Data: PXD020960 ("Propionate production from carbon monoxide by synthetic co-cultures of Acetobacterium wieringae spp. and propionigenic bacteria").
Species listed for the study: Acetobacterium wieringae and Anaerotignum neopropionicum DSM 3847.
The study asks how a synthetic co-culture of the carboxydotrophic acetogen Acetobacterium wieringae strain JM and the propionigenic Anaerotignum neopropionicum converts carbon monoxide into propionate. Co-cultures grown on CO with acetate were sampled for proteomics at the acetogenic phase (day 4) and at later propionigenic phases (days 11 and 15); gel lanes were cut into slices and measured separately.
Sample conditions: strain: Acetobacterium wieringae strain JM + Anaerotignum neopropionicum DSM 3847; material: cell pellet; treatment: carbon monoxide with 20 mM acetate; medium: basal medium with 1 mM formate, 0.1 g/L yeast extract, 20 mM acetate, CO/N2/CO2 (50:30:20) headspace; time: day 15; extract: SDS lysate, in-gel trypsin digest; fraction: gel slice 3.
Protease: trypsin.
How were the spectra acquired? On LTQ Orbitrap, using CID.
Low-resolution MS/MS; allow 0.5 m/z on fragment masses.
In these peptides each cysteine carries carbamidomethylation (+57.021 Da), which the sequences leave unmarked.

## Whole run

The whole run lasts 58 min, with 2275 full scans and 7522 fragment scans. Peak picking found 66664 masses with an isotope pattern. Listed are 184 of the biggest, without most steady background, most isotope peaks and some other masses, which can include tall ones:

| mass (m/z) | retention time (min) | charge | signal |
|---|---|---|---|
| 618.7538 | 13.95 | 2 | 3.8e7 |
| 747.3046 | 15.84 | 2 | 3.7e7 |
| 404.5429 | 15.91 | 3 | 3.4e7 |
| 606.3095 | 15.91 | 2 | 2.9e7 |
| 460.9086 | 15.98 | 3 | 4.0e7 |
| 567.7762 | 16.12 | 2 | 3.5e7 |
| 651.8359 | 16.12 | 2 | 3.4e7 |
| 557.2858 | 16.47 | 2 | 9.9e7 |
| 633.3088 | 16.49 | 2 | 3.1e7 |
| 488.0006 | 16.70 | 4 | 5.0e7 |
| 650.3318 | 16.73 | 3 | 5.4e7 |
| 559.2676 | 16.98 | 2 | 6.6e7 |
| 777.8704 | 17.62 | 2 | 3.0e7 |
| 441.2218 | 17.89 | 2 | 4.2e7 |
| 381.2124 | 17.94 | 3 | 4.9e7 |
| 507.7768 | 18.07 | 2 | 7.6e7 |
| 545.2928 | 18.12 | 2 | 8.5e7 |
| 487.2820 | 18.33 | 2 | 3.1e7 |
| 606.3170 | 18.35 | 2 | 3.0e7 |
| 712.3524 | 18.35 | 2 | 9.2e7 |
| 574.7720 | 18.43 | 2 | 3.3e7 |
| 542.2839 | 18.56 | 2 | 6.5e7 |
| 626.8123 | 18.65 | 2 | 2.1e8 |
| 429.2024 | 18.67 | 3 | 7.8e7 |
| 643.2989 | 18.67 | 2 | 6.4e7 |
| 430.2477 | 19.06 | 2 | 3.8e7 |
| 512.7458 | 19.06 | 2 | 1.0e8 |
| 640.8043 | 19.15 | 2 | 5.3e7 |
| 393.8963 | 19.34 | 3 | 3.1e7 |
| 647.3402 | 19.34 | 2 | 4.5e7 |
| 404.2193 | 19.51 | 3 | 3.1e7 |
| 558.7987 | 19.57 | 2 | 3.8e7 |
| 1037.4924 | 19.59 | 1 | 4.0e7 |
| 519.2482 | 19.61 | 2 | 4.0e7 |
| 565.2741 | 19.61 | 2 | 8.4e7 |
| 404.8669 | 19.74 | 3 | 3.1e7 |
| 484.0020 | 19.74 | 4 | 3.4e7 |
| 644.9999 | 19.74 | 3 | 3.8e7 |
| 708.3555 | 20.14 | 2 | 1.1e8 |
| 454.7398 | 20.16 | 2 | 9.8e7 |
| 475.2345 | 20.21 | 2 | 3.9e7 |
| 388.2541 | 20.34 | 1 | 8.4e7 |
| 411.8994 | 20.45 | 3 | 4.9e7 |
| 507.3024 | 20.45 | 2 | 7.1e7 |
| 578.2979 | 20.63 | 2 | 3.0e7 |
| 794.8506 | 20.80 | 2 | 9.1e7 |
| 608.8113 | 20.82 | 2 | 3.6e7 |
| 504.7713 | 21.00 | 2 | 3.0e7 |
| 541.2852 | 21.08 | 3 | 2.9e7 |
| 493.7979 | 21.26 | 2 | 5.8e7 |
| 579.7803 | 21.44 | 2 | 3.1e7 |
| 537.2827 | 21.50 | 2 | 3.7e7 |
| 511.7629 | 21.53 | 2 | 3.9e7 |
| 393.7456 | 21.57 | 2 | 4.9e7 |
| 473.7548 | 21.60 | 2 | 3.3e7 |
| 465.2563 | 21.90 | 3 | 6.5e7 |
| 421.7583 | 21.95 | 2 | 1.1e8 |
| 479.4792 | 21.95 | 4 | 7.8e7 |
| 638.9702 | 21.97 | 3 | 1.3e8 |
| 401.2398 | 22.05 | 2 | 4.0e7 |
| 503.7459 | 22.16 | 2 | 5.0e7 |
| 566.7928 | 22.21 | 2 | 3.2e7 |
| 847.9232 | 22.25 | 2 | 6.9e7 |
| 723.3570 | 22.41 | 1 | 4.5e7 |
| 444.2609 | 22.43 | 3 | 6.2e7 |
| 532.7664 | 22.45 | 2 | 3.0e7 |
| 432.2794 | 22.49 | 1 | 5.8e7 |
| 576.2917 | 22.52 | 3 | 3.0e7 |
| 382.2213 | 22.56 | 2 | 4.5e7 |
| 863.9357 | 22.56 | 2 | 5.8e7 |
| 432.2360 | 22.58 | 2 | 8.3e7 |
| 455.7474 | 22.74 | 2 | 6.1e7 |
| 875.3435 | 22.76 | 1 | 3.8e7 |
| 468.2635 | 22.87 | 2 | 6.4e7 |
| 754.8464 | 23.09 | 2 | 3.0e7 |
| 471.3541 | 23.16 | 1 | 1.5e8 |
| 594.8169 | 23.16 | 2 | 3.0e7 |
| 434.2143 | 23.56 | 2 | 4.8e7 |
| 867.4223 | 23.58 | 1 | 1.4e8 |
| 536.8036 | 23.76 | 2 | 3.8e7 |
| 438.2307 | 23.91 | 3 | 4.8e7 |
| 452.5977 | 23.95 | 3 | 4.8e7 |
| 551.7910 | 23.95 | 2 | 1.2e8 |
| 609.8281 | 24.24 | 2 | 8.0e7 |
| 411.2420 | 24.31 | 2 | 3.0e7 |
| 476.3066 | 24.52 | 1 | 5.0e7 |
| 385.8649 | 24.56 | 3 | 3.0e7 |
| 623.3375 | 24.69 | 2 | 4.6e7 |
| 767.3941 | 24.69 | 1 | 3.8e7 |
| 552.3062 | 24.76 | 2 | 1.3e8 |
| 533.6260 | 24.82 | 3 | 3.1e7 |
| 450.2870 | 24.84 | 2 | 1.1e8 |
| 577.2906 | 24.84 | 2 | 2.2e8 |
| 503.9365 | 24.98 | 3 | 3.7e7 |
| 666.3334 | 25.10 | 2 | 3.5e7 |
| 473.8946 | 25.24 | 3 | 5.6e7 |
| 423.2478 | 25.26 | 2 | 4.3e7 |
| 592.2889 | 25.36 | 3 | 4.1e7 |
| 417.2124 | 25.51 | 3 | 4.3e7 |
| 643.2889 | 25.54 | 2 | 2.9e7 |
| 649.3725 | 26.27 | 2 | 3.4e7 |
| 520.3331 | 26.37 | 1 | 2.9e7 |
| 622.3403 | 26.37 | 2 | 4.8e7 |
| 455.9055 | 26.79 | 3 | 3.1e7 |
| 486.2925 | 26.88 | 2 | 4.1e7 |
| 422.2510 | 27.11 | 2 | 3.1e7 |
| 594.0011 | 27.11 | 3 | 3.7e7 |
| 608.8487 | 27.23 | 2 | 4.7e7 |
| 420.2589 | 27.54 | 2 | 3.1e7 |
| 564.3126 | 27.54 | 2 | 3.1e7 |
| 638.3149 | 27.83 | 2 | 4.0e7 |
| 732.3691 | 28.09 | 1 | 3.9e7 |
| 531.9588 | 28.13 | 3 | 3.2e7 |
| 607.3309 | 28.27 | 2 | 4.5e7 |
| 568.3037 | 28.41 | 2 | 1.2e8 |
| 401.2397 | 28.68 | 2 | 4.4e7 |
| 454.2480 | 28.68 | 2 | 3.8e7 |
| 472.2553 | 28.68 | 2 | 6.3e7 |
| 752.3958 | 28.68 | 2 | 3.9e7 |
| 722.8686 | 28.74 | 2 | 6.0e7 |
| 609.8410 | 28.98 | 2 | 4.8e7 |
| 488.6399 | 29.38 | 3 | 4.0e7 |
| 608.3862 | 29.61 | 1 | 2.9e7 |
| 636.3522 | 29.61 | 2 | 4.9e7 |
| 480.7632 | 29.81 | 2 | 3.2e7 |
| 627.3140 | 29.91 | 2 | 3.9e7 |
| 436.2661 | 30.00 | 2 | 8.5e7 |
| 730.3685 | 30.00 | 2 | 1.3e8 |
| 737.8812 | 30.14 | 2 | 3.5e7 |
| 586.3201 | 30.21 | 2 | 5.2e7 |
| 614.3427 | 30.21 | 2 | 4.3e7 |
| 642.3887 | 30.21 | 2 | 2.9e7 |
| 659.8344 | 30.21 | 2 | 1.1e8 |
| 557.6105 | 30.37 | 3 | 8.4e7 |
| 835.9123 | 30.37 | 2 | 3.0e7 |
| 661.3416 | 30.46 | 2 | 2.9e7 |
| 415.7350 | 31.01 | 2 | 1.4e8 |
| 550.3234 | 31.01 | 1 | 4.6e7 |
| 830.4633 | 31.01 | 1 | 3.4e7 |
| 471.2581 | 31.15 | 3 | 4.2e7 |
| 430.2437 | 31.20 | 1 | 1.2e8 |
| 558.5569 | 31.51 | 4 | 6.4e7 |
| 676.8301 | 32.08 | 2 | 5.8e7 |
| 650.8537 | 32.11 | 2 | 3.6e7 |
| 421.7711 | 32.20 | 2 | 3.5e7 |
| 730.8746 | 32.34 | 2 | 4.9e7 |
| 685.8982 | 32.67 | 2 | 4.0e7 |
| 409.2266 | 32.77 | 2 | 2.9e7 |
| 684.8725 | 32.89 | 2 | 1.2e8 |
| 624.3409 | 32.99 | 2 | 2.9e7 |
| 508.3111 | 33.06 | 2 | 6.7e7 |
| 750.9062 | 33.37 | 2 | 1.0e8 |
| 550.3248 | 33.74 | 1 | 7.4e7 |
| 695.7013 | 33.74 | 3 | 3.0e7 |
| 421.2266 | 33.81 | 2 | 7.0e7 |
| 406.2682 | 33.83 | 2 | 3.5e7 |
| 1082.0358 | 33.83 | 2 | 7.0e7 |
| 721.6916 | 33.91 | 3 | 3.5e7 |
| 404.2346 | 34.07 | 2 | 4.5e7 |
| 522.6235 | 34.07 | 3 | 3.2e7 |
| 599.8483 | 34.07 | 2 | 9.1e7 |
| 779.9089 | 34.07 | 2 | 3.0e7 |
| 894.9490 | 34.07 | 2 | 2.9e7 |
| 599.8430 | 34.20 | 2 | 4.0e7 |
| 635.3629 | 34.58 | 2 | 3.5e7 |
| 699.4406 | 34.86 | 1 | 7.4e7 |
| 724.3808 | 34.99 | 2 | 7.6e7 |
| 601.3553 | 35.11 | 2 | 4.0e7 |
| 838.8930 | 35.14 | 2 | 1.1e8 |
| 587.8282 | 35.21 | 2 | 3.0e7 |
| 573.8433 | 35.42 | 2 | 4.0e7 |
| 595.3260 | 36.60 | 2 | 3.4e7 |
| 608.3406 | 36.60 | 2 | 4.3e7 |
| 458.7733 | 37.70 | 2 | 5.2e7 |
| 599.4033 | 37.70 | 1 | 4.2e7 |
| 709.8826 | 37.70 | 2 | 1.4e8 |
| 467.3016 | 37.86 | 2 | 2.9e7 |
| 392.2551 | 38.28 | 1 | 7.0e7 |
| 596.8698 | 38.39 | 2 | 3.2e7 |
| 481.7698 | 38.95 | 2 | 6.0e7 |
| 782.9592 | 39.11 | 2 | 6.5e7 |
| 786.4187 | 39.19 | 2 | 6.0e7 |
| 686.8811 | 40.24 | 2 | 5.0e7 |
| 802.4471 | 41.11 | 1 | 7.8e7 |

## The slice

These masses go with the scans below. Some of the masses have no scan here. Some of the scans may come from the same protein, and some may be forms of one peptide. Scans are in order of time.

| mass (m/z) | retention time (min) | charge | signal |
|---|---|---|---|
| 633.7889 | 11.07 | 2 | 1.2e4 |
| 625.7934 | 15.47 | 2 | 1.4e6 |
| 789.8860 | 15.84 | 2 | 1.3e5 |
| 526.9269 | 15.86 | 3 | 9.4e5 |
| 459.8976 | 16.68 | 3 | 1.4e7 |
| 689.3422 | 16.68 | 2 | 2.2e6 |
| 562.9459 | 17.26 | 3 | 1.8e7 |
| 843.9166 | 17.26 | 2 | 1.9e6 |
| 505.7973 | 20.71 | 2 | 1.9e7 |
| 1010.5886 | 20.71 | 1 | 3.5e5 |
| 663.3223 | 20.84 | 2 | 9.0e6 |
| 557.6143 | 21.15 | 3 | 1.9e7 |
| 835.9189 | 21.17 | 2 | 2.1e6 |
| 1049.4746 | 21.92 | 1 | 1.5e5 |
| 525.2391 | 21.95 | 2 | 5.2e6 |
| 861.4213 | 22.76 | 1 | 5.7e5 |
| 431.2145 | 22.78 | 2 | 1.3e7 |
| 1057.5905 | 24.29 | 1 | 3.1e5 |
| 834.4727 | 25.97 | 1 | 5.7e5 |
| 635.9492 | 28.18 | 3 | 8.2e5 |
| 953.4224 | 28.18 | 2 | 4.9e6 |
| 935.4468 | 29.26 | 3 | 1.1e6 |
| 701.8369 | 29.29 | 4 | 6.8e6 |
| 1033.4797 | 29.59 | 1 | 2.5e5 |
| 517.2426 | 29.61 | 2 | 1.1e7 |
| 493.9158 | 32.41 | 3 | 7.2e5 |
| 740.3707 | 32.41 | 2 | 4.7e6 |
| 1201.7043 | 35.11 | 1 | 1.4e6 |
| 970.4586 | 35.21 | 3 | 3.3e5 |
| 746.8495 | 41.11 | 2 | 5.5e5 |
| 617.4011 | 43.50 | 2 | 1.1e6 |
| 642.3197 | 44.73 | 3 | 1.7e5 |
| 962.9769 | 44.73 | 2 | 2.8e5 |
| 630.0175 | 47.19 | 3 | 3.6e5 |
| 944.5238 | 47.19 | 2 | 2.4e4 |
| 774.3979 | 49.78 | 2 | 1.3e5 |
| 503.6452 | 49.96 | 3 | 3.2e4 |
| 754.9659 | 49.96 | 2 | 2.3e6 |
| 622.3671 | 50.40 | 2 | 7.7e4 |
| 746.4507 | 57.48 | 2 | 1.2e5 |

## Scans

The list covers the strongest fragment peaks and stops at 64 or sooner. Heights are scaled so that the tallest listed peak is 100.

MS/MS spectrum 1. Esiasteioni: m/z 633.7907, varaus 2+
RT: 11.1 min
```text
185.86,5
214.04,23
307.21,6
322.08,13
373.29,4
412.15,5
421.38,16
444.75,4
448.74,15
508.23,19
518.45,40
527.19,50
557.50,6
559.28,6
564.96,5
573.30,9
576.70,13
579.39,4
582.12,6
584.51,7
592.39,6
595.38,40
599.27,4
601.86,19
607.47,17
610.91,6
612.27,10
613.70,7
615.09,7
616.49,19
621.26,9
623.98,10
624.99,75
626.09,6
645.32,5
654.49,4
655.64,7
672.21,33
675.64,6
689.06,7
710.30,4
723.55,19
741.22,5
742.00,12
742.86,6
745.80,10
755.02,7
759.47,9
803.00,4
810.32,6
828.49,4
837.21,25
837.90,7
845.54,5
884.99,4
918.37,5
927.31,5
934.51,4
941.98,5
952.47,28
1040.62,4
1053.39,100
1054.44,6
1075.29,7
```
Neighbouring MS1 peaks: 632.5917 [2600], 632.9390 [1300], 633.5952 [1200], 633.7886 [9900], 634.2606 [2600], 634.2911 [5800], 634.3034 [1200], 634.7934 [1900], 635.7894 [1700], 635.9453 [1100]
Labelled peaks: 214.04 = b2, 322.08 = y2, 412.15 = b4-H2O, 421.38 = y3, 508.23 = y4, 518.45 = y9-H2O++, 527.19 = y9++ or b5-NH3, 576.70 = y10++, 595.38 = y5, 624.99 = p-H2O++, 672.21 = b6, 723.55 = y6, 741.22 = b7-H2O, 759.47 = b7, 837.21 = y7, 927.31 = b9-H2O, 934.51 = y8-H2O, 952.47 = y8, 1053.39 = y9, 1054.44 = y9 M+1, 1075.29 = b10-NH3
Peptide: NVTDNQSSVM[Oxidation]R, 99%
Protein: Methylenetetrahydrofolate reductase (yitJ, A0A1F2PCV5, Acetobacterium wieringae)

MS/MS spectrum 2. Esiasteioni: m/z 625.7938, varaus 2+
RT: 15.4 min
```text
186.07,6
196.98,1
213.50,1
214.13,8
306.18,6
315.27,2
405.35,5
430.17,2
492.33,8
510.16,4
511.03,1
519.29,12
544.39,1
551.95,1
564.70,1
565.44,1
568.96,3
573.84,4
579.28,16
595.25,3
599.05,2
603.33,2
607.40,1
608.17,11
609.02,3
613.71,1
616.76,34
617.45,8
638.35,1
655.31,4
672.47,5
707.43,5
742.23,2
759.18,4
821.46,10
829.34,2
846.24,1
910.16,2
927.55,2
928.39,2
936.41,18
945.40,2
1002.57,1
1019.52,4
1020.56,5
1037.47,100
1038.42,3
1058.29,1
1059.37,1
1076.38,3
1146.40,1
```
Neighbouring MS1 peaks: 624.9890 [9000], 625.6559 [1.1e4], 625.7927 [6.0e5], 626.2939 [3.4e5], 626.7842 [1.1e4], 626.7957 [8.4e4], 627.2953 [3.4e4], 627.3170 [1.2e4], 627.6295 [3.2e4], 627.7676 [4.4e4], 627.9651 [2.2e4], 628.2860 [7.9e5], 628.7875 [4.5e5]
Against scan 1, the neutral mass is about 15.99 Da lighter. The peaks in common include scan 1's b2, b6 and b7. Moved by the same mass: scan 1's y2 to 306.18, y3 to 405.35, y4 to 492.33, y5 to 579.28, y6 to 707.43.
Labelled peaks: 186.07 = a2, 214.13 = b2, 306.18 = y2, 405.35 = y3, 492.33 = y4, 519.29 = y9++, 568.96 = y10++, 579.28 = y5, 616.76 = p-H2O++, 655.31 = b6-NH3, 672.47 = b6, 707.43 = y6, 742.23 = b7-NH3, 759.18 = b7, 821.46 = y7, 927.55 = b9-H2O, 928.39 = b9-NH3, 936.41 = y8, 945.40 = b9, 1019.52 = y9-H2O, 1020.56 = y9-NH3, 1037.47 = y9, 1038.42 = y9 M+1, 1076.38 = b10
Peptide: NVTDNQSSVMR, 99%
Protein: Methylenetetrahydrofolate reductase (yitJ, A0A1F2PCV5, Acetobacterium wieringae)

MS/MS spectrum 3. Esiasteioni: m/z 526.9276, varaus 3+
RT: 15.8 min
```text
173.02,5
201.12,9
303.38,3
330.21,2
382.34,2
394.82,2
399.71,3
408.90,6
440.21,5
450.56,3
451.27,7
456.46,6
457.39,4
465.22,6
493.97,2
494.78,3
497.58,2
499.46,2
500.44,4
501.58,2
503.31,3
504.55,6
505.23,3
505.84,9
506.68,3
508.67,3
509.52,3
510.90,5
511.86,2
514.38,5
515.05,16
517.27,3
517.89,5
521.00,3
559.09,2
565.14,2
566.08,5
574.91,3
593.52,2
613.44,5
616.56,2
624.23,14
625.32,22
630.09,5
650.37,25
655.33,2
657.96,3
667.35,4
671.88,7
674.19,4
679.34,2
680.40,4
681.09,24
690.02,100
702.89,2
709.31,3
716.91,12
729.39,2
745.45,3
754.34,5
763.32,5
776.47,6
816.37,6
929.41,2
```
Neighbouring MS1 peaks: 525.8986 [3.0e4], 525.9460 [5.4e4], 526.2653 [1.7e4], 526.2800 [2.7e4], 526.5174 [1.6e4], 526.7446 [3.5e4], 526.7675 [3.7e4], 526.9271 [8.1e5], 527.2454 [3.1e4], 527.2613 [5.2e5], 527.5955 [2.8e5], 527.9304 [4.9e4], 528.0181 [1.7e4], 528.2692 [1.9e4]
Labelled peaks: 201.12 = b2, 330.21 = b3, 382.34 = y7++, 510.90 = y9++, 574.91 = y10++, 625.32 = y11++, 650.37 = y6, 667.35 = b12++, 681.09 = y12-H2O++, 690.02 = y12++, 716.91 = b13++, 754.34 = y13++, 763.32 = y7, 816.37 = b7, 929.41 = b8
Peptide: AEETQKELEAM[Oxidation]GVK, 99%
Protein: 3-oxoacyl-[acyl-carrier-protein] reductase (fabG_4, A0A136WBJ1, Anaerotignum neopropionicum)

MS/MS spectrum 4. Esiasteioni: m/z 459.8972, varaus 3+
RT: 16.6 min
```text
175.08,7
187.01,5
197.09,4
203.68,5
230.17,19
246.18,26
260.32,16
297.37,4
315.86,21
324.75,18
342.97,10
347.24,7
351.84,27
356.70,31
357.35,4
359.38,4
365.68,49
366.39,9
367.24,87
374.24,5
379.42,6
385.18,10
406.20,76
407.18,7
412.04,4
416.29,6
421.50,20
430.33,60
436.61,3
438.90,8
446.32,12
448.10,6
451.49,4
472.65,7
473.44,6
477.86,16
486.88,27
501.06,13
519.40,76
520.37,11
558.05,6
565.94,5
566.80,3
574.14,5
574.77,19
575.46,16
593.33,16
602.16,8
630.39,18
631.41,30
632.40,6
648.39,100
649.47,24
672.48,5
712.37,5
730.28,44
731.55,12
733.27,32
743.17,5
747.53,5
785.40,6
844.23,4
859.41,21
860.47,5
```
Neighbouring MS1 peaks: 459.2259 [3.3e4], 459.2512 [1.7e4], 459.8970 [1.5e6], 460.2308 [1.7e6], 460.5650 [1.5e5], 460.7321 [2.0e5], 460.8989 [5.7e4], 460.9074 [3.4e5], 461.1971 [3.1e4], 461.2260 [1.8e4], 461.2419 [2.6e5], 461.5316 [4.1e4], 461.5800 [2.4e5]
Labelled peaks: 175.08 = y1, 230.17 = b2, 246.18 = y2, 260.32 = y4++, 324.75 = y5++, 356.70 = b8-H2O++, 365.68 = b8++, 374.24 = y6++, 406.20 = y3, 407.18 = y3 M+1, 421.50 = b9-H2O++, 430.33 = b9++, 477.86 = b10-H2O++, 486.88 = b10++, 519.40 = y4, 520.37 = y4 M+1, 574.77 = y11++, 593.33 = b12-H2O++, 602.16 = b12++, 631.41 = b7, 632.40 = b7 M+1, 648.39 = y5, 649.47 = y5 M+1, 712.37 = b8-H2O, 730.28 = b8, 747.53 = y6, 859.41 = b9, 860.47 = b9 M+1
Peptide: TKAGDTGVEICAR, 99%
Protein: Methylenetetrahydrofolate reductase (yitJ, A0A1F2PCV5, Acetobacterium wieringae)

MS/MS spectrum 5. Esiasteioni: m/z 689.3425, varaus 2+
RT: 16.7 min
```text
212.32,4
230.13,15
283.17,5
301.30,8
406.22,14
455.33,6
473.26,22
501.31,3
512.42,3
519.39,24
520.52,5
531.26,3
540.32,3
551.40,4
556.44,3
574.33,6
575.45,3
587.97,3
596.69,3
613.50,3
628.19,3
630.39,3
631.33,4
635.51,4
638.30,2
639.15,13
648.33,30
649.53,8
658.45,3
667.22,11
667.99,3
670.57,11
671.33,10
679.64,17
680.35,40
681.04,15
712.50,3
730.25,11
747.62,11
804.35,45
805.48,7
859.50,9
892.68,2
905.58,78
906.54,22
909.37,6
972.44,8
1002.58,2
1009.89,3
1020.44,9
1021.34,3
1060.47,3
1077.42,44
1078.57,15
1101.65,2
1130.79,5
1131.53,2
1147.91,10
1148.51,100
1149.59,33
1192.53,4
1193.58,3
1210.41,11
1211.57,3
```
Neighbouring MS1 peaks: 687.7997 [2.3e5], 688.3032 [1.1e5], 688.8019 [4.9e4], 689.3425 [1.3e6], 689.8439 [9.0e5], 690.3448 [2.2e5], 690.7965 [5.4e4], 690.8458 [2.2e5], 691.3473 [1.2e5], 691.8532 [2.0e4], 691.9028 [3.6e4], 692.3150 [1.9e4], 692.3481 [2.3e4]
Same neutral mass as scan 4, in a different charge state and at about the same time. Recurring here: scan 4's b2, b8, b9, y3, y4, y5 and y6.
Labelled peaks: 212.32 = b2-H2O, 230.13 = b2, 283.17 = b3-H2O, 301.30 = b3, 406.22 = y3, 455.33 = b5-H2O, 473.26 = b5, 501.31 = y4-H2O, 519.39 = y4, 520.52 = y4 M+1, 574.33 = b6, 575.45 = b6 M+1, 639.15 = y12++, 648.33 = y5, 680.35 = p-H2O++, 712.50 = b8-H2O, 730.25 = b8, 747.62 = y6, 804.35 = y7, 805.48 = y7 M+1, 859.50 = b9, 905.58 = y8, 906.54 = y8 M+1, 972.44 = b10, 1002.58 = y9-H2O, 1020.44 = y9, 1021.34 = y9 M+1, 1060.47 = y10-NH3, 1077.42 = y10, 1078.57 = y10 M+1, 1131.53 = y11-NH3, 1148.51 = y11, 1149.59 = y11 M+1
Peptide: TKAGDTGVEICAR, 99%
Protein: Methylenetetrahydrofolate reductase (yitJ, A0A1F2PCV5, Acetobacterium wieringae)

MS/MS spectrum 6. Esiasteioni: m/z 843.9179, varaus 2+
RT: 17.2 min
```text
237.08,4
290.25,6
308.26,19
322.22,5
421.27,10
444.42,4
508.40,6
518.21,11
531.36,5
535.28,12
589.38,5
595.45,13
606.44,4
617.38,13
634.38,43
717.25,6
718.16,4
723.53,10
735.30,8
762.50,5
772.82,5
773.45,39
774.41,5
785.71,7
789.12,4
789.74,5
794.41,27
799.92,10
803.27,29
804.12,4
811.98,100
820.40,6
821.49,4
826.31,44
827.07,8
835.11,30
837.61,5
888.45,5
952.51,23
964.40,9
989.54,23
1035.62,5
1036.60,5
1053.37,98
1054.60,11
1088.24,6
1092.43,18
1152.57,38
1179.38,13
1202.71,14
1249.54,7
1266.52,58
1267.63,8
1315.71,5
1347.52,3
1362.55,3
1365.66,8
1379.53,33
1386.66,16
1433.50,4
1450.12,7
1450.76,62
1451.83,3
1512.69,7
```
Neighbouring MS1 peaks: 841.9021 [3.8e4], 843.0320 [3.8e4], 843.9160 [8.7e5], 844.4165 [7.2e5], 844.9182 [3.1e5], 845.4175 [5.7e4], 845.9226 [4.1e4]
Compared with scan 1, the neutral mass is about 420.25 Da heavier. Shared peaks include that scan's y2, y4, y5, y6, y8 and y9. Moved by the same mass: scan 1's b2 to 634.38 (b6 here), b6 to 1092.43 (b10 here), b7 to 1179.38 (b11 here).
Labelled peaks: 237.08 = b2, 290.25 = b3-H2O, 308.26 = b3, 322.22 = y2, 421.27 = y3 or b4, 508.40 = y4, 518.21 = b5-NH3, 535.28 = b5, 595.45 = y5, 606.44 = a6, 617.38 = b6-NH3, 634.38 = b6, 723.53 = y6, 735.30 = b7, 794.41 = y14++, 820.40 = y7-NH3, 821.49 = y7-NH3 M+1, 835.11 = p-H2O++, 952.51 = y8, 964.40 = b9, 1035.62 = y9-H2O, 1053.37 = y9, 1092.43 = b10, 1152.57 = y10, 1179.38 = b11, 1266.52 = y11, 1267.63 = y11 M+1, 1362.55 = y12-NH3, 1365.66 = b13, 1379.53 = y12, 1450.76 = y13, 1451.83 = y13 M+1, 1512.69 = b14
Peptide: VHALNVTDNQSSVM[Oxidation]R, 99%
Protein: Methylenetetrahydrofolate reductase (yitJ, A0A1F2PCV5, Acetobacterium wieringae)

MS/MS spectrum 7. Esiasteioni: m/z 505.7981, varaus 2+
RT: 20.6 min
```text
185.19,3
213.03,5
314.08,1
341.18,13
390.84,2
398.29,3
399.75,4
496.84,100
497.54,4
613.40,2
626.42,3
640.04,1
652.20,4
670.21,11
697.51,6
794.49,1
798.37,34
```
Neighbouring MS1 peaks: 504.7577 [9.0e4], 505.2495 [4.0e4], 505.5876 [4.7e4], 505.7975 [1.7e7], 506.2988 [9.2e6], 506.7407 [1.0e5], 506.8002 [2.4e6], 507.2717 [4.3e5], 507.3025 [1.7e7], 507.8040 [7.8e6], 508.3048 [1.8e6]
Labelled peaks: 185.19 = a2, 213.03 = b2, 341.18 = y3, 390.84 = y8-H2O++, 398.29 = y4, 399.75 = y8++, 496.84 = p-H2O++, 613.40 = b6, 626.42 = y6, 652.20 = b7-H2O, 670.21 = b7, 697.51 = y7, 798.37 = y8
Peptide: VLTAEVGPPK, 99%
Protein: Methylenetetrahydrofolate reductase (yitJ, A0A1F2PCV5, Acetobacterium wieringae)

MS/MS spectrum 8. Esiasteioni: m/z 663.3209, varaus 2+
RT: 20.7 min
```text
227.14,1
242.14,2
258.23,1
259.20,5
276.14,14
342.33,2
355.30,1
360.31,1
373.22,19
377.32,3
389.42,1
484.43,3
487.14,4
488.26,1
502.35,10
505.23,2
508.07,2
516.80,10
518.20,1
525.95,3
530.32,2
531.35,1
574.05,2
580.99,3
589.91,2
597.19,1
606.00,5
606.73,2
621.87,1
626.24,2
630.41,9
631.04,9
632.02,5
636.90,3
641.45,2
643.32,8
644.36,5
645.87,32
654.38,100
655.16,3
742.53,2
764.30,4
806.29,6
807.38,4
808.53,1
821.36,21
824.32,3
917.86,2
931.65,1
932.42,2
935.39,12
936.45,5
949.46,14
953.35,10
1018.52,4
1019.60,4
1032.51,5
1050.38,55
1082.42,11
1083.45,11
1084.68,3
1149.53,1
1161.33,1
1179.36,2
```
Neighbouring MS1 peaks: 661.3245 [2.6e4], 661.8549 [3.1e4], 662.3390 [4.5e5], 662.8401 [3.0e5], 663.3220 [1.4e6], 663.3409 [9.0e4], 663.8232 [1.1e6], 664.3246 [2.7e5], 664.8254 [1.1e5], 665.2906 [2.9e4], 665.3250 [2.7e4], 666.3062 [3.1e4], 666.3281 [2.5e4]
Labelled peaks: 276.14 = b2 or y2, 373.22 = y3, 377.32 = b3, 487.14 = b4-H2O, 502.35 = y4, 516.80 = y9-H2O++, 643.32 = b6-H2O, 654.38 = p-H2O++, 764.30 = y6, 806.29 = b7-H2O, 821.36 = y7, 824.32 = b7, 932.42 = y8-NH3, 935.39 = b8-H2O, 949.46 = y8, 953.35 = b8, 1050.38 = y9 or b9
Peptide: FQTQGVYEPEK, 99%
Protein: Methylenetetrahydrofolate reductase (yitJ, A0A1F2PCV5, Acetobacterium wieringae)

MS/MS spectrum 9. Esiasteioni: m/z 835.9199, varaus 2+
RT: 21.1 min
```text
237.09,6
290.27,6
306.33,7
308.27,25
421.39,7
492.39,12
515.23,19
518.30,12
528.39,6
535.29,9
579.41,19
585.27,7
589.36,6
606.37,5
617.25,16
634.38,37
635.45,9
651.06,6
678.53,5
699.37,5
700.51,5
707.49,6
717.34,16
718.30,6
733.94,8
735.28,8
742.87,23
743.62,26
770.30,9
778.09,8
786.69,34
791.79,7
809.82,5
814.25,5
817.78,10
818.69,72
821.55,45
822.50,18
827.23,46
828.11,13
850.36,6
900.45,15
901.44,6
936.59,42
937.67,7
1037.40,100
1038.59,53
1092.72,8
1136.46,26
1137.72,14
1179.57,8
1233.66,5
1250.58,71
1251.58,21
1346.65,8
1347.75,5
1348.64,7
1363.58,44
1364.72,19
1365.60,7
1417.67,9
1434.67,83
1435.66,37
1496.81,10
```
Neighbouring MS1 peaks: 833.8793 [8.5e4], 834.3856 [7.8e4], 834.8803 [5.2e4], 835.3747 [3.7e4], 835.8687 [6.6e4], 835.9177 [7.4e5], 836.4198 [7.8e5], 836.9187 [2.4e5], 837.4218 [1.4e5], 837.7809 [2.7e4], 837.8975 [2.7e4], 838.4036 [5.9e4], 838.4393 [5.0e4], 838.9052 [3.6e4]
Against scan 6, this peptide measures about 16.00 Da lighter. Recurring here: that scan's b2, b3, b5, b6, b7, b10 and b11. Shifted by that mass: scan 6's b14 to 1496.81, y2 to 306.33, y4 to 492.39, y5 to 579.41, y8 to 936.59.
Labelled peaks: 237.09 = b2, 290.27 = b3-H2O, 306.33 = y2, 308.27 = b3, 421.39 = b4, 492.39 = y4, 518.30 = b5-NH3, 535.29 = b5, 579.41 = y5, 606.37 = a6, 617.25 = b6-NH3, 634.38 = b6, 635.45 = b6 M+1, 717.34 = b7-H2O, 735.28 = b7, 786.69 = y14++, 821.55 = y7, 822.50 = y7 M+1, 827.23 = p-H2O++, 850.36 = b8, 936.59 = y8, 937.67 = y8 M+1, 1037.40 = y9, 1038.59 = y9 M+1, 1092.72 = b10, 1136.46 = y10, 1179.57 = b11, 1233.66 = y11-NH3, 1250.58 = y11, 1251.58 = y11 M+1, 1346.65 = y12-NH3, 1348.64 = b13-NH3, 1363.58 = y12, 1364.72 = y12 M+1, 1417.67 = y13-NH3, 1434.67 = y13, 1435.66 = y13 M+1, 1496.81 = b14
Peptide: VHALNVTDNQSSVMR, 99%
Protein: Methylenetetrahydrofolate reductase (yitJ, A0A1F2PCV5, Acetobacterium wieringae)

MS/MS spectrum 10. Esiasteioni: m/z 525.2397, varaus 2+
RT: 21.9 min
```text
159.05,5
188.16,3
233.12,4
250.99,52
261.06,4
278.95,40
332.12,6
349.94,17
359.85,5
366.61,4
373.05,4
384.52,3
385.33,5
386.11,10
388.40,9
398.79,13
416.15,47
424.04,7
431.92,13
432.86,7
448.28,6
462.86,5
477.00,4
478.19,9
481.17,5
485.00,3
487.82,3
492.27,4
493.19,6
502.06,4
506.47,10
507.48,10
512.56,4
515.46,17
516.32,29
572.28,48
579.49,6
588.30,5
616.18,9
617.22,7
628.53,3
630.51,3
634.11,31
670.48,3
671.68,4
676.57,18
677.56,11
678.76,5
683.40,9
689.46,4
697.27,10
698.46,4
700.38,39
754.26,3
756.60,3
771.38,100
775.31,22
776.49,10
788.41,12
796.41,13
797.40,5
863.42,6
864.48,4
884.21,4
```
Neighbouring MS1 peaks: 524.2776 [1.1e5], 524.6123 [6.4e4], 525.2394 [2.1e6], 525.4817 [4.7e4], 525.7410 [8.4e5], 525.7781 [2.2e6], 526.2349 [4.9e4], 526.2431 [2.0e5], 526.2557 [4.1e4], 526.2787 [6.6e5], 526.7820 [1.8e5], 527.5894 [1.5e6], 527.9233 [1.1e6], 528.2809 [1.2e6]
Labelled peaks: 250.99 = a2, 278.95 = b2 or y2, 332.12 = b3-H2O, 349.94 = b3, 386.11 = y7++ or b7++, 416.15 = y3, 478.19 = b4, 515.46 = y4, 516.32 = p-H2O++, 572.28 = y5, 616.18 = b6-H2O, 634.11 = b6, 700.38 = y6, 771.38 = y7
Peptide: DYAQGVHIM[Oxidation], 99%
Protein: Methylenetetrahydrofolate reductase (yitJ, A0A1F2PCV5, Acetobacterium wieringae)

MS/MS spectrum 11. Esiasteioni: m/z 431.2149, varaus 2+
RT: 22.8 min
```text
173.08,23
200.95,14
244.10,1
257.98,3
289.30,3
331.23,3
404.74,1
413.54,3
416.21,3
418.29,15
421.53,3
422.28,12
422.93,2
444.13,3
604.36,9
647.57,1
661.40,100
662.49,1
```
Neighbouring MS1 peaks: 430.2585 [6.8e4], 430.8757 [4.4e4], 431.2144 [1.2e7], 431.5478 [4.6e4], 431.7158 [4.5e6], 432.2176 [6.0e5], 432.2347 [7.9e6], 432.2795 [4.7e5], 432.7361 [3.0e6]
Labelled peaks: 173.08 = a2, 200.95 = b2, 257.98 = b3, 289.30 = y2, 331.23 = y5++, 416.21 = a4, 418.29 = y3, 422.28 = p-H2O++, 444.13 = b4, 604.36 = y4, 661.40 = y5, 662.49 = y5 M+1
Peptide: SLGWENR, 98%
Protein: Methylenetetrahydrofolate reductase (yitJ, A0A1F2PCV5, Acetobacterium wieringae)

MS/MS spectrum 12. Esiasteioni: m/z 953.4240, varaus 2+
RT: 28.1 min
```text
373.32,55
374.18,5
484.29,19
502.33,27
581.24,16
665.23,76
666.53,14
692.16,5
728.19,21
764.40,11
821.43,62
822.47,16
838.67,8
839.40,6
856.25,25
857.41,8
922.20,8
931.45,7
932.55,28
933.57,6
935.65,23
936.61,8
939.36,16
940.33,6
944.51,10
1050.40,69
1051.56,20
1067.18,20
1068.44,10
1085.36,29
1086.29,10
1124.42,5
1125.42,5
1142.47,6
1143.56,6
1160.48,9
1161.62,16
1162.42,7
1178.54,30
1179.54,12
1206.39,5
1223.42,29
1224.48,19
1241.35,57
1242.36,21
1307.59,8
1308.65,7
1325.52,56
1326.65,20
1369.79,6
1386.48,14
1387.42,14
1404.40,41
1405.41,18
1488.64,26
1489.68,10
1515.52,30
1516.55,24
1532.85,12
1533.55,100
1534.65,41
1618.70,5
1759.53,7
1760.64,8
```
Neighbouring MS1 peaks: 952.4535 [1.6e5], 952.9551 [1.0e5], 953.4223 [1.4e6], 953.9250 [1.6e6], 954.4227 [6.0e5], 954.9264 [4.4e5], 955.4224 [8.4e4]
Against scan 8, this peptide measures about 580.21 Da heavier. Recurring here: that scan's y3, y4, y6 and y7. Shifted by that mass: scan 8's b7 to 1404.40 (b12 here), b8 to 1533.55 (b13 here).
Labelled peaks: 373.32 = y3, 374.18 = y3 M+1, 502.33 = y4, 665.23 = y5, 728.19 = b6, 764.40 = y6, 821.43 = y7, 822.47 = y7 M+1, 839.40 = b7-NH3, 856.25 = b7, 857.41 = b7 M+1, 931.45 = y8-H2O, 939.36 = b8-H2O, 944.51 = p-H2O++, 1050.40 = y9, 1051.56 = y9 M+1, 1085.36 = b9, 1086.29 = b9 M+1, 1124.42 = b10-H2O, 1142.47 = b10, 1143.56 = b10 M+1, 1160.48 = y10-H2O, 1178.54 = y10, 1179.54 = y10 M+1, 1223.42 = b11-H2O, 1224.48 = b11-H2O M+1, 1241.35 = b11, 1242.36 = b11 M+1, 1307.59 = y11-H2O, 1308.65 = y11-H2O M+1, 1325.52 = y11, 1326.65 = y11 M+1, 1386.48 = b12-H2O, 1387.42 = b12-NH3, 1404.40 = b12, 1405.41 = b12 M+1, 1488.64 = y12, 1489.68 = y12 M+1, 1515.52 = b13-H2O, 1533.55 = b13, 1534.65 = b13 M+1, 1759.53 = b15
Peptide: AGCEYFQTQGVYEPEK, 99%
Protein: Methylenetetrahydrofolate reductase (yitJ, A0A1F2PCV5, Acetobacterium wieringae)

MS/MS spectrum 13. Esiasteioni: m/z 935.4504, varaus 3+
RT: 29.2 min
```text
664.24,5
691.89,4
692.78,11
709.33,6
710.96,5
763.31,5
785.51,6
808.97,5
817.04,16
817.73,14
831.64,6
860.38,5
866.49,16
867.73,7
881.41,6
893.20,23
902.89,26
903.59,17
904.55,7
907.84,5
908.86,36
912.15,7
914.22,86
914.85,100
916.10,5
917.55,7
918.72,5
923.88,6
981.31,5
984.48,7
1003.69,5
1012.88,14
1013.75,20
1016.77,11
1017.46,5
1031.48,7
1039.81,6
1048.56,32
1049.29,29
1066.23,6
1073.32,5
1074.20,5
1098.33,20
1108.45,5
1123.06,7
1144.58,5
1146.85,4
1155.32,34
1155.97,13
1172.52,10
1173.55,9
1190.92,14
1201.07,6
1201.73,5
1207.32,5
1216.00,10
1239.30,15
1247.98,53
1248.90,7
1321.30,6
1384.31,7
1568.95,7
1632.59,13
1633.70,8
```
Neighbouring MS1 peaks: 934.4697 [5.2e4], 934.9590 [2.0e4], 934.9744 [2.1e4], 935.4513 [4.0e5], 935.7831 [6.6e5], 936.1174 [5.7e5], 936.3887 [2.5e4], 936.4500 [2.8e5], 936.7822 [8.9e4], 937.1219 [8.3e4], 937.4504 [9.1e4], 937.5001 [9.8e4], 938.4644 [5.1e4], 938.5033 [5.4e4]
Labelled peaks: 692.78 = b13++, 709.33 = b6, 710.96 = y12++, 763.31 = b7-NH3, 817.04 = y14++, 866.49 = y15++, 914.22 = b17-H2O++, 984.48 = y17++, 1012.88 = y18++, 1031.48 = y9, 1048.56 = y19++, 1098.33 = y20++, 1144.58 = y10, 1155.32 = y21++, 1172.52 = b11, 1173.55 = b11 M+1, 1190.92 = y22++, 1201.07 = b22++, 1247.98 = y23++, 1632.59 = y14, 1633.70 = y14 M+1
Peptide: YM[Oxidation]NANVAGVHVPDEM[Oxidation]IAELQADKEK, 99%
Protein: Methylenetetrahydrofolate reductase (yitJ, A0A1F2PCV5, Acetobacterium wieringae)

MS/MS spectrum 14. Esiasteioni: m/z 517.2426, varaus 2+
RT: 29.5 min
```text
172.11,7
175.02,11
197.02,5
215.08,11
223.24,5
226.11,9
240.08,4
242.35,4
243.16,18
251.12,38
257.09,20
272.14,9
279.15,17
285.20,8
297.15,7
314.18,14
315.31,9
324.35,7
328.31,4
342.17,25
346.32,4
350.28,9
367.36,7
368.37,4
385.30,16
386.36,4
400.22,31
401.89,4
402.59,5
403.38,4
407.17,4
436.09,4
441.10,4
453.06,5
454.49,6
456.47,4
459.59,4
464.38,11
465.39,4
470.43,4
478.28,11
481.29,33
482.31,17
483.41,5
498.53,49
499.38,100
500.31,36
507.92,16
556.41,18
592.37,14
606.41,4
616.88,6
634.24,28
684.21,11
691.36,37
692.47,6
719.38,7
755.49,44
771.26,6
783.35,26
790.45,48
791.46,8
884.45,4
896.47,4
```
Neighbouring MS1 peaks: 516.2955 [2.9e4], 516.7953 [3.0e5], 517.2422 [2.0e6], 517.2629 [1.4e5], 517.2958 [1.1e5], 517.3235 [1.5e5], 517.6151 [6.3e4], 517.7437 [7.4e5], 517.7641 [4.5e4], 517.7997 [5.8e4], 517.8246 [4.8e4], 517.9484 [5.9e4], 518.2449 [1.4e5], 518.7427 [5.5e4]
Against scan 10, the neutral mass is about 15.99 Da lighter. Recurring here: that scan's b3, b4 and b6. Shifted by that mass: scan 10's y3 to 400.22, y4 to 499.38, y5 to 556.41, y7 to 755.49.
Labelled peaks: 251.12 = a2, 279.15 = b2, 350.28 = b3, 400.22 = y3, 478.28 = b4, 499.38 = y4, 500.31 = y4 M+1, 556.41 = y5, 634.24 = b6, 755.49 = y7, 771.26 = b7, 884.45 = b8
Peptide: DYAQGVHIM, 99%
Protein: Methylenetetrahydrofolate reductase (yitJ, A0A1F2PCV5, Acetobacterium wieringae)

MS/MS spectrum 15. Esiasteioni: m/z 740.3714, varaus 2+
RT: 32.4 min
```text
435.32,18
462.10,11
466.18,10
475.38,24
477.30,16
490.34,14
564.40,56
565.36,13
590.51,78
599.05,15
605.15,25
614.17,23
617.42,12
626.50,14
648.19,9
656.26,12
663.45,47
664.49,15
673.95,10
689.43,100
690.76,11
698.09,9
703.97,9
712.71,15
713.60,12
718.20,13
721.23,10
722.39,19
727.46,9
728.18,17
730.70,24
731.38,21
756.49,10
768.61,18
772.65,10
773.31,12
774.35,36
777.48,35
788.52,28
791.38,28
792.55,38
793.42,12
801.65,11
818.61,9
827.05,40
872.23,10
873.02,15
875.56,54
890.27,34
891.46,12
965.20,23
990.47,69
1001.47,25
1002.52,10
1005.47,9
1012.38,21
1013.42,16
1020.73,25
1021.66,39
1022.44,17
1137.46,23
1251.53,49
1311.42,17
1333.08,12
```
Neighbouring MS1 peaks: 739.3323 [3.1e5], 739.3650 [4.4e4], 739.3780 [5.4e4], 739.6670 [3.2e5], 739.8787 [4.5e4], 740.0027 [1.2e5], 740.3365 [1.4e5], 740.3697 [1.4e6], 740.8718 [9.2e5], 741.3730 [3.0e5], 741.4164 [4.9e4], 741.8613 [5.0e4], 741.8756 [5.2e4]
Labelled peaks: 475.38 = y4, 490.34 = b4, 590.51 = y5, 605.15 = b5, 626.50 = y11++, 689.43 = y6, 731.38 = p-H2O++, 773.31 = b7-H2O, 774.35 = b7-NH3, 788.52 = y7, 791.38 = b7, 875.56 = y8, 890.27 = b8, 891.46 = b8 M+1, 990.47 = y9, 1005.47 = b9, 1137.46 = y10, 1251.53 = y11
Peptide: VENFDSVVDTNLK, 99%
Protein: 3-oxoacyl-[acyl-carrier-protein] reductase (fabG_4, A0A136WBJ1, Anaerotignum neopropionicum)

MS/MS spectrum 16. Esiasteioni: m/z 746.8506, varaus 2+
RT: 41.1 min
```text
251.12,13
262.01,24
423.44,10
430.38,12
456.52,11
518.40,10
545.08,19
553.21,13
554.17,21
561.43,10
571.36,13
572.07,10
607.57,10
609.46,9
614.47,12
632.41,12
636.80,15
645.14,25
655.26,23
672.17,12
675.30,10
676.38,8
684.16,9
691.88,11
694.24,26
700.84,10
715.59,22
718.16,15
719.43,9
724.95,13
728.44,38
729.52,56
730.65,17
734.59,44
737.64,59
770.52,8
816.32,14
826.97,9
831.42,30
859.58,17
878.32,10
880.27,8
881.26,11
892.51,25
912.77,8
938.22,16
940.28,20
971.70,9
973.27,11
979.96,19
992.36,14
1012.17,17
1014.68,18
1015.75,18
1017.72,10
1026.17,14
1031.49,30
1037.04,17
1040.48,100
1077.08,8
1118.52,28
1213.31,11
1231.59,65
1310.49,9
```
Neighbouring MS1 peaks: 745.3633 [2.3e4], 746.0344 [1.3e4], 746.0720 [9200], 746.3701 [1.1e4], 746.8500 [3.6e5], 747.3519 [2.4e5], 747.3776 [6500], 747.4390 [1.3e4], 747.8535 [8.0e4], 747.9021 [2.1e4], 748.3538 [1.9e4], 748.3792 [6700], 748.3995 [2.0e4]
Labelled peaks: 251.12 = a2, 262.01 = y2, 430.38 = y7++, 609.46 = y5, 737.64 = p-H2O++, 859.58 = y7, 1031.49 = b9, 1118.52 = b10, 1231.59 = b11
Peptide: DYAQGVHIM[Oxidation]SLGW, 99%
Protein: Methylenetetrahydrofolate reductase (yitJ, A0A1F2PCV5, Acetobacterium wieringae)

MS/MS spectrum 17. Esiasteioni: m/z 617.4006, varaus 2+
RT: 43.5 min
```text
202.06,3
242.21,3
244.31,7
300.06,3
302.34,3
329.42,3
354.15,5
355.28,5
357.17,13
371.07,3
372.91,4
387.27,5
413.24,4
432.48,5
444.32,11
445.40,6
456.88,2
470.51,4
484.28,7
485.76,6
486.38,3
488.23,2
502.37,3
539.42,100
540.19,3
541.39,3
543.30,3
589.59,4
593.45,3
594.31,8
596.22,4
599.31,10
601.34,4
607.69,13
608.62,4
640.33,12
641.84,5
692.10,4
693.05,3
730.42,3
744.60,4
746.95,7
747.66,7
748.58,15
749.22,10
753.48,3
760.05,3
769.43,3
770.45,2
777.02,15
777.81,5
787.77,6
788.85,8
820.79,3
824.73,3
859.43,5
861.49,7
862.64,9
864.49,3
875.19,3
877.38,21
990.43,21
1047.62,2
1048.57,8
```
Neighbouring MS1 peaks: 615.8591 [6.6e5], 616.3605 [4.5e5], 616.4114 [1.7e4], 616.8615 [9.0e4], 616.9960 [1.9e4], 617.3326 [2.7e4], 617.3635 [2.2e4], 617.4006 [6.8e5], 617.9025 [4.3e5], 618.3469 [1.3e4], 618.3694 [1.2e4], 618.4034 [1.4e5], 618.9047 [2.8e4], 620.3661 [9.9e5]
Labelled peaks: 357.17 = y3, 539.42 = y10++, 594.31 = b6, 640.33 = y6, 753.48 = y7, 859.43 = b9-H2O, 864.49 = y8-NH3, 877.38 = b9, 990.43 = b10
Peptide: GVPVQLGLIIPK, 99%
Protein: Methylenetetrahydrofolate reductase (yitJ, A0A1F2PCV5, Acetobacterium wieringae)

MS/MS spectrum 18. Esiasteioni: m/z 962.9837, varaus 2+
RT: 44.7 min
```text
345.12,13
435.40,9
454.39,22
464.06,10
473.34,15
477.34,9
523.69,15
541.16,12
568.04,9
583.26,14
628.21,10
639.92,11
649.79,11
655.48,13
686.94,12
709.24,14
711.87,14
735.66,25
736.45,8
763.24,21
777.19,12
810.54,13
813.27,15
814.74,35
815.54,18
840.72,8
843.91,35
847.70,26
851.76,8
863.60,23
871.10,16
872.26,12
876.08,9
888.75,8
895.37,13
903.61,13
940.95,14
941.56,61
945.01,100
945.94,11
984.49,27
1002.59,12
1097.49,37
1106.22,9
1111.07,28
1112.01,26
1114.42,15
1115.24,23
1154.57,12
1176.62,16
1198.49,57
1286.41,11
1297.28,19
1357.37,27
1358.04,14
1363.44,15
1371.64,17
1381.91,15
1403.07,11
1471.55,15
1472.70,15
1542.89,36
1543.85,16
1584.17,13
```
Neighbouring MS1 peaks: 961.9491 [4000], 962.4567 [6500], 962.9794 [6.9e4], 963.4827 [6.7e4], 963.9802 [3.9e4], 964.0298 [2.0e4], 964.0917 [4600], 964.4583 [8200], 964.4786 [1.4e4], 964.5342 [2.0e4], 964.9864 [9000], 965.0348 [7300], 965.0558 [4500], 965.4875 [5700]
Labelled peaks: 454.39 = b4, 541.16 = b5, 568.04 = y5, 628.21 = b6, 709.24 = b7-H2O, 814.74 = b8, 815.54 = b8 M+1, 941.56 = y9, 984.49 = b10, 1097.49 = b11-H2O, 1154.57 = b12-H2O, 1198.49 = y12, 1286.41 = b13, 1297.28 = y13, 1471.55 = y15, 1472.70 = y15 M+1, 1542.89 = b16, 1543.85 = b16 M+1
Peptide: IINISSVSGLMGNAGQSNY, 99%
Protein: 3-oxoacyl-[acyl-carrier-protein] reductase (fabG_4, A0A136WBJ1, Anaerotignum neopropionicum)

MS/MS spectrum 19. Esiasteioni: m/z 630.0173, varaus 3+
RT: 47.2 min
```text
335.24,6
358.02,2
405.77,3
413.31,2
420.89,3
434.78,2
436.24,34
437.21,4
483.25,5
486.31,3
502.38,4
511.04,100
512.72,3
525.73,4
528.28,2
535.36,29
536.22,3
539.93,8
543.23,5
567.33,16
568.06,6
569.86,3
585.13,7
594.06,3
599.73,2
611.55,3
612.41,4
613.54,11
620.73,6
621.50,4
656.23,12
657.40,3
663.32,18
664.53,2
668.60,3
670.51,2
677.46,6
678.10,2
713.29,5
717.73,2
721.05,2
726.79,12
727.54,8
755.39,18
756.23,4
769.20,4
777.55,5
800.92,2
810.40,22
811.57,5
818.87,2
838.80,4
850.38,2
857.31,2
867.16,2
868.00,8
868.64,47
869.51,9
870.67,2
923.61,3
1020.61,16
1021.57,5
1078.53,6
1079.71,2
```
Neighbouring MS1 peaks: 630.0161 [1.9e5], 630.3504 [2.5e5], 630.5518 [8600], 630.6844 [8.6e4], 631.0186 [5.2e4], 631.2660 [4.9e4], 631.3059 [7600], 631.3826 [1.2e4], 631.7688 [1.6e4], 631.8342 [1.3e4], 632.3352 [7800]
Labelled peaks: 335.24 = y2, 434.78 = b8++, 436.24 = y3, 437.21 = y3 M+1, 511.04 = y8++, 535.36 = y4, 536.22 = y4 M+1, 539.93 = b10++, 567.33 = y9++ or b5-H2O, 613.54 = b11++, 663.32 = y5, 677.46 = b12++, 726.79 = b13++, 755.39 = b7, 756.23 = b7 M+1, 777.55 = b14++, 810.40 = y6, 811.57 = y6 M+1, 868.64 = b8, 869.51 = b8 M+1, 923.61 = y7, 1020.61 = y8, 1021.57 = y8 M+1, 1078.53 = b10, 1079.71 = b10 M+1
Peptide: VLKDEGLLPIFQVTCR, 99%
Protein: Methylenetetrahydrofolate reductase (yitJ, A0A1F2PCV5, Acetobacterium wieringae)

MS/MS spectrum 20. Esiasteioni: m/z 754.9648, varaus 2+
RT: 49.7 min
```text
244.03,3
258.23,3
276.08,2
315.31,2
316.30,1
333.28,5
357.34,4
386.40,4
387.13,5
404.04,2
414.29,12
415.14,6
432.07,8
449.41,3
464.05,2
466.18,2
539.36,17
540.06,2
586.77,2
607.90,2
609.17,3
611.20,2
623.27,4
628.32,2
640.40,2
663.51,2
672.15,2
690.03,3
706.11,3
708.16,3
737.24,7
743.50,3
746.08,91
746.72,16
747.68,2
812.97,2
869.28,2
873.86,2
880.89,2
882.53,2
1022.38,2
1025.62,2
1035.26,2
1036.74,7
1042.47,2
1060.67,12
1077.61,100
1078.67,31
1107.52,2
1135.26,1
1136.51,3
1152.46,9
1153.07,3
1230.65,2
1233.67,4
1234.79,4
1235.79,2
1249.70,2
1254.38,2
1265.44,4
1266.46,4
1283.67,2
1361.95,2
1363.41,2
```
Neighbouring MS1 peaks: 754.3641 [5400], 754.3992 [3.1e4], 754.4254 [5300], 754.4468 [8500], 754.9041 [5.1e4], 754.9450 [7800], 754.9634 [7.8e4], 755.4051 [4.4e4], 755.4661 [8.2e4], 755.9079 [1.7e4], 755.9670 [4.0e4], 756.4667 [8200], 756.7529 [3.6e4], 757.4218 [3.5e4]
Against scan 17, this peptide measures about 275.13 Da heavier. Recurring here: scan 17's y3 and y10++. Shifted by that mass: scan 17's b9 to 1152.46 (b11 here).
Labelled peaks: 244.03 = y2, 276.08 = b2, 357.34 = y3, 404.04 = a4, 414.29 = b4-H2O, 432.07 = b4, 539.36 = y10++, 611.20 = b6-NH3, 623.27 = y6-NH3, 746.08 = p-H2O++, 746.72 = p-NH3++, 1022.38 = b10-NH3, 1060.67 = y10-NH3, 1077.61 = y10, 1078.67 = y10 M+1, 1152.46 = b11, 1233.67 = y12, 1234.79 = y12 M+1
Peptide: QFGVPVQLGLIIPK, 99%
Protein: Methylenetetrahydrofolate reductase (yitJ, A0A1F2PCV5, Acetobacterium wieringae)

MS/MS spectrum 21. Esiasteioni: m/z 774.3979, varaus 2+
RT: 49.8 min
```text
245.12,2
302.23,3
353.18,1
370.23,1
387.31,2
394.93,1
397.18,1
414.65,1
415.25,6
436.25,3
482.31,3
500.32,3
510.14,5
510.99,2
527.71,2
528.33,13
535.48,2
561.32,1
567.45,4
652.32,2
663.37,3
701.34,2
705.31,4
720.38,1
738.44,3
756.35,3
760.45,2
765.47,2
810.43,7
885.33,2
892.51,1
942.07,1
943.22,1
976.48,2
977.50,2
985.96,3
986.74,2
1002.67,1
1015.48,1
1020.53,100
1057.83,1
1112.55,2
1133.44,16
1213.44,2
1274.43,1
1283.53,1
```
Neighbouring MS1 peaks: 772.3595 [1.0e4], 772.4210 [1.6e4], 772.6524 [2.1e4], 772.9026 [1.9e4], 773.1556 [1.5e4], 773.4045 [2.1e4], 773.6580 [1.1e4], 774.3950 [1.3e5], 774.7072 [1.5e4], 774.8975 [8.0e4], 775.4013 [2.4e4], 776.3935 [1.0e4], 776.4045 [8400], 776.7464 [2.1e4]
Compared with scan 19, the neutral mass is about 340.25 Da lighter. The peaks in common include scan 19's y3, y4, y5, y6 and y8. Moved by the same mass: that scan's b7 to 415.25 (b4 here), b8 to 528.33 (b5 here), b10 to 738.44 (b7 here).
Labelled peaks: 245.12 = b2, 302.23 = b3, 415.25 = b4, 436.25 = y3, 500.32 = a5, 528.33 = b5, 535.48 = y4, 567.45 = y9++, 652.32 = y11++, 663.37 = y5, 738.44 = b7, 810.43 = y6, 1020.53 = y8, 1112.55 = b10, 1133.44 = y9
Peptide: DEGLLPIFQVTCR, 99%
Protein: Methylenetetrahydrofolate reductase (yitJ, A0A1F2PCV5, Acetobacterium wieringae)

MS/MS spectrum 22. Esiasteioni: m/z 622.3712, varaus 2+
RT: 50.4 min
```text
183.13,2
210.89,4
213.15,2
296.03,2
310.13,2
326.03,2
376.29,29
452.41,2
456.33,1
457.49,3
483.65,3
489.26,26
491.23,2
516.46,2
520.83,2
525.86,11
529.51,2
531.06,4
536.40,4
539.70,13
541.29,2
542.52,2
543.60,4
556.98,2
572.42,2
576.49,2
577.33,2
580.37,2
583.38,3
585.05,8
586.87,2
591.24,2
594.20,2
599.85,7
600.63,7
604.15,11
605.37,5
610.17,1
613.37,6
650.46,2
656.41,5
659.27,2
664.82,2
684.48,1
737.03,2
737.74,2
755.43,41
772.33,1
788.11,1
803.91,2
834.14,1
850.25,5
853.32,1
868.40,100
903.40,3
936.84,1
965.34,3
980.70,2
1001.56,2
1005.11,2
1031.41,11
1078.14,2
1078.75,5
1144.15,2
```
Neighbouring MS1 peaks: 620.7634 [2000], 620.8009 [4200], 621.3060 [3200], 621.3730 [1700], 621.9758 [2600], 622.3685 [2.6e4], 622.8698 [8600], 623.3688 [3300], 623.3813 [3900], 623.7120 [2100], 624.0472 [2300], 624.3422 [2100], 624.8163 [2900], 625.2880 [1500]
Relative to scan 19, this peptide measures about 644.30 Da lighter. Shared peaks include scan 19's b7, b8, b10 and b10++. Moved by the same mass: scan 19's y8 to 376.29 (y3 here).
Labelled peaks: 376.29 = y3, 489.26 = y4, 539.70 = b10++, 585.05 = b5, 613.37 = p-H2O++, 659.27 = y6, 755.43 = b7, 868.40 = b8, 903.40 = y8, 965.34 = b9, 1031.41 = y9, 1078.75 = b10
Peptide: VLKDEGLLPIF, 99%
Protein: Methylenetetrahydrofolate reductase (yitJ, A0A1F2PCV5, Acetobacterium wieringae)

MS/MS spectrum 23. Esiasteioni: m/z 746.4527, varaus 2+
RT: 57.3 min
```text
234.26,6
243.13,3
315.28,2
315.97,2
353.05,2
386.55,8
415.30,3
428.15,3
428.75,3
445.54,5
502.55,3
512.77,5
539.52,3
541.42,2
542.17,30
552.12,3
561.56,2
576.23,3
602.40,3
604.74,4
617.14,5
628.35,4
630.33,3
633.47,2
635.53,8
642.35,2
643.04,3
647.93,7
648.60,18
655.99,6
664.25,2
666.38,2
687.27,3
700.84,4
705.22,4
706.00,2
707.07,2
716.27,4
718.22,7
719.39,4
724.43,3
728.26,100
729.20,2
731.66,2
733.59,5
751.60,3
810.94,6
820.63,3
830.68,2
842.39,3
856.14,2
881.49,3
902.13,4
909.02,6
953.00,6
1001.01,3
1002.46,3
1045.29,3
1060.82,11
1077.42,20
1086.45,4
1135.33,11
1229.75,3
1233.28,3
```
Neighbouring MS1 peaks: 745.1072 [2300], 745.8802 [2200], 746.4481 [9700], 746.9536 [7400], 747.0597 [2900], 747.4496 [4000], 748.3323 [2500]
Labelled peaks: 315.97 = b3, 1077.42 = y10, 1135.33 = b11
Peptide: [Gln->pyro-Glu]-QFGVPVQLGLIIPK, 85%
Protein: Methylenetetrahydrofolate reductase (yitJ, A0A1F2PCV5, Acetobacterium wieringae)

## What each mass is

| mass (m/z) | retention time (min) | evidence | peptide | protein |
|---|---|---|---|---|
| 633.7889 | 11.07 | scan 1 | NVTDNQSSVM[Oxidation]R | yitJ |
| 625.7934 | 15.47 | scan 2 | NVTDNQSSVMR | yitJ |
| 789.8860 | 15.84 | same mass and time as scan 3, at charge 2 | AEETQKELEAM[Oxidation]GVK | 3-oxoacyl-[acyl-carrier-protein] reductase (A0A136WBJ1) |
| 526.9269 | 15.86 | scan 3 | AEETQKELEAM[Oxidation]GVK | 3-oxoacyl-[acyl-carrier-protein] reductase (A0A136WBJ1) |
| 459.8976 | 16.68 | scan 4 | TKAGDTGVEICAR | yitJ |
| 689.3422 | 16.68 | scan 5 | TKAGDTGVEICAR | yitJ |
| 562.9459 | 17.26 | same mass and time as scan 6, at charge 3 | VHALNVTDNQSSVM[Oxidation]R | yitJ |
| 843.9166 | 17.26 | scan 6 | VHALNVTDNQSSVM[Oxidation]R | yitJ |
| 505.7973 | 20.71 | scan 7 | VLTAEVGPPK | yitJ |
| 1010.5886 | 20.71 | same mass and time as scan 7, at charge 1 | VLTAEVGPPK | yitJ |
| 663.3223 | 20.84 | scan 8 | FQTQGVYEPEK | yitJ |
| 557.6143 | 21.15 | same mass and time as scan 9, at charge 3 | VHALNVTDNQSSVMR | yitJ |
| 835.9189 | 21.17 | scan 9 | VHALNVTDNQSSVMR | yitJ |
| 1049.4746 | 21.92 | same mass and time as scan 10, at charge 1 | DYAQGVHIM[Oxidation] | yitJ |
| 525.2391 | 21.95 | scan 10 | DYAQGVHIM[Oxidation] | yitJ |
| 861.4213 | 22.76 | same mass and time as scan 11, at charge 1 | SLGWENR | yitJ |
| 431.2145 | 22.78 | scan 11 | SLGWENR | yitJ |
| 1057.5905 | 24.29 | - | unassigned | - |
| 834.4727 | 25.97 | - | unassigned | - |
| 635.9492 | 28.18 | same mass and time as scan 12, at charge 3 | AGCEYFQTQGVYEPEK | yitJ |
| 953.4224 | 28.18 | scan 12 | AGCEYFQTQGVYEPEK | yitJ |
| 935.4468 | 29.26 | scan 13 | YM[Oxidation]NANVAGVHVPDEM[Oxidation]IAELQADKEK | yitJ |
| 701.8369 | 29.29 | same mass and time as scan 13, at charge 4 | YM[Oxidation]NANVAGVHVPDEM[Oxidation]IAELQADKEK | yitJ |
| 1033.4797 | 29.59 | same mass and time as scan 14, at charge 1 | DYAQGVHIM | yitJ |
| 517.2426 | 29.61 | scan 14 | DYAQGVHIM | yitJ |
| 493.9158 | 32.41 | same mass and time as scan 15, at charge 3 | VENFDSVVDTNLK | 3-oxoacyl-[acyl-carrier-protein] reductase (A0A136WBJ1) |
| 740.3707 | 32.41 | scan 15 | VENFDSVVDTNLK | 3-oxoacyl-[acyl-carrier-protein] reductase (A0A136WBJ1) |
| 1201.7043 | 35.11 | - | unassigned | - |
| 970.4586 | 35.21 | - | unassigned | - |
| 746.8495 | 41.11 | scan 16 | DYAQGVHIM[Oxidation]SLGW | yitJ |
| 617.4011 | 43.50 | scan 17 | GVPVQLGLIIPK | yitJ |
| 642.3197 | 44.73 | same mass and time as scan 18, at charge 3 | IINISSVSGLMGNAGQSNY | 3-oxoacyl-[acyl-carrier-protein] reductase (A0A136WBJ1) |
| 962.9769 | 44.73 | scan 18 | IINISSVSGLMGNAGQSNY | 3-oxoacyl-[acyl-carrier-protein] reductase (A0A136WBJ1) |
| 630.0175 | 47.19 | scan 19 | VLKDEGLLPIFQVTCR | yitJ |
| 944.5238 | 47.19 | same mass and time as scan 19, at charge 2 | VLKDEGLLPIFQVTCR | yitJ |
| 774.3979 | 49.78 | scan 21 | DEGLLPIFQVTCR | yitJ |
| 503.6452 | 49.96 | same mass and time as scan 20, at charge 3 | QFGVPVQLGLIIPK | yitJ |
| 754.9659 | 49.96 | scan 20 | QFGVPVQLGLIIPK | yitJ |
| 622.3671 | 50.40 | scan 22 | VLKDEGLLPIF | yitJ |
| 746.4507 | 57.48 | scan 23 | [Gln->pyro-Glu]-QFGVPVQLGLIIPK | yitJ |

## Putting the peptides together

- Scans 1, 2, 4, 5, 6, 7, 8, 9, 10, 11, 12, 13, 14, 16, 17, 19, 20, 21, 22 and 23: 15 peptides of Methylenetetrahydrofolate reductase (yitJ, A0A1F2PCV5, Acetobacterium wieringae). These scans cover residues 13-22, 41-55, 64-79, 179-194, 204-217, 224-261 and 268-283 of its 300 residues.
- Scans 3, 15 and 18: 3 peptides of 3-oxoacyl-[acyl-carrier-protein] reductase (fabG_4, A0A136WBJ1, Anaerotignum neopropionicum). These scans cover residues 42-55, 103-115 and 136-154 of its 244 residues.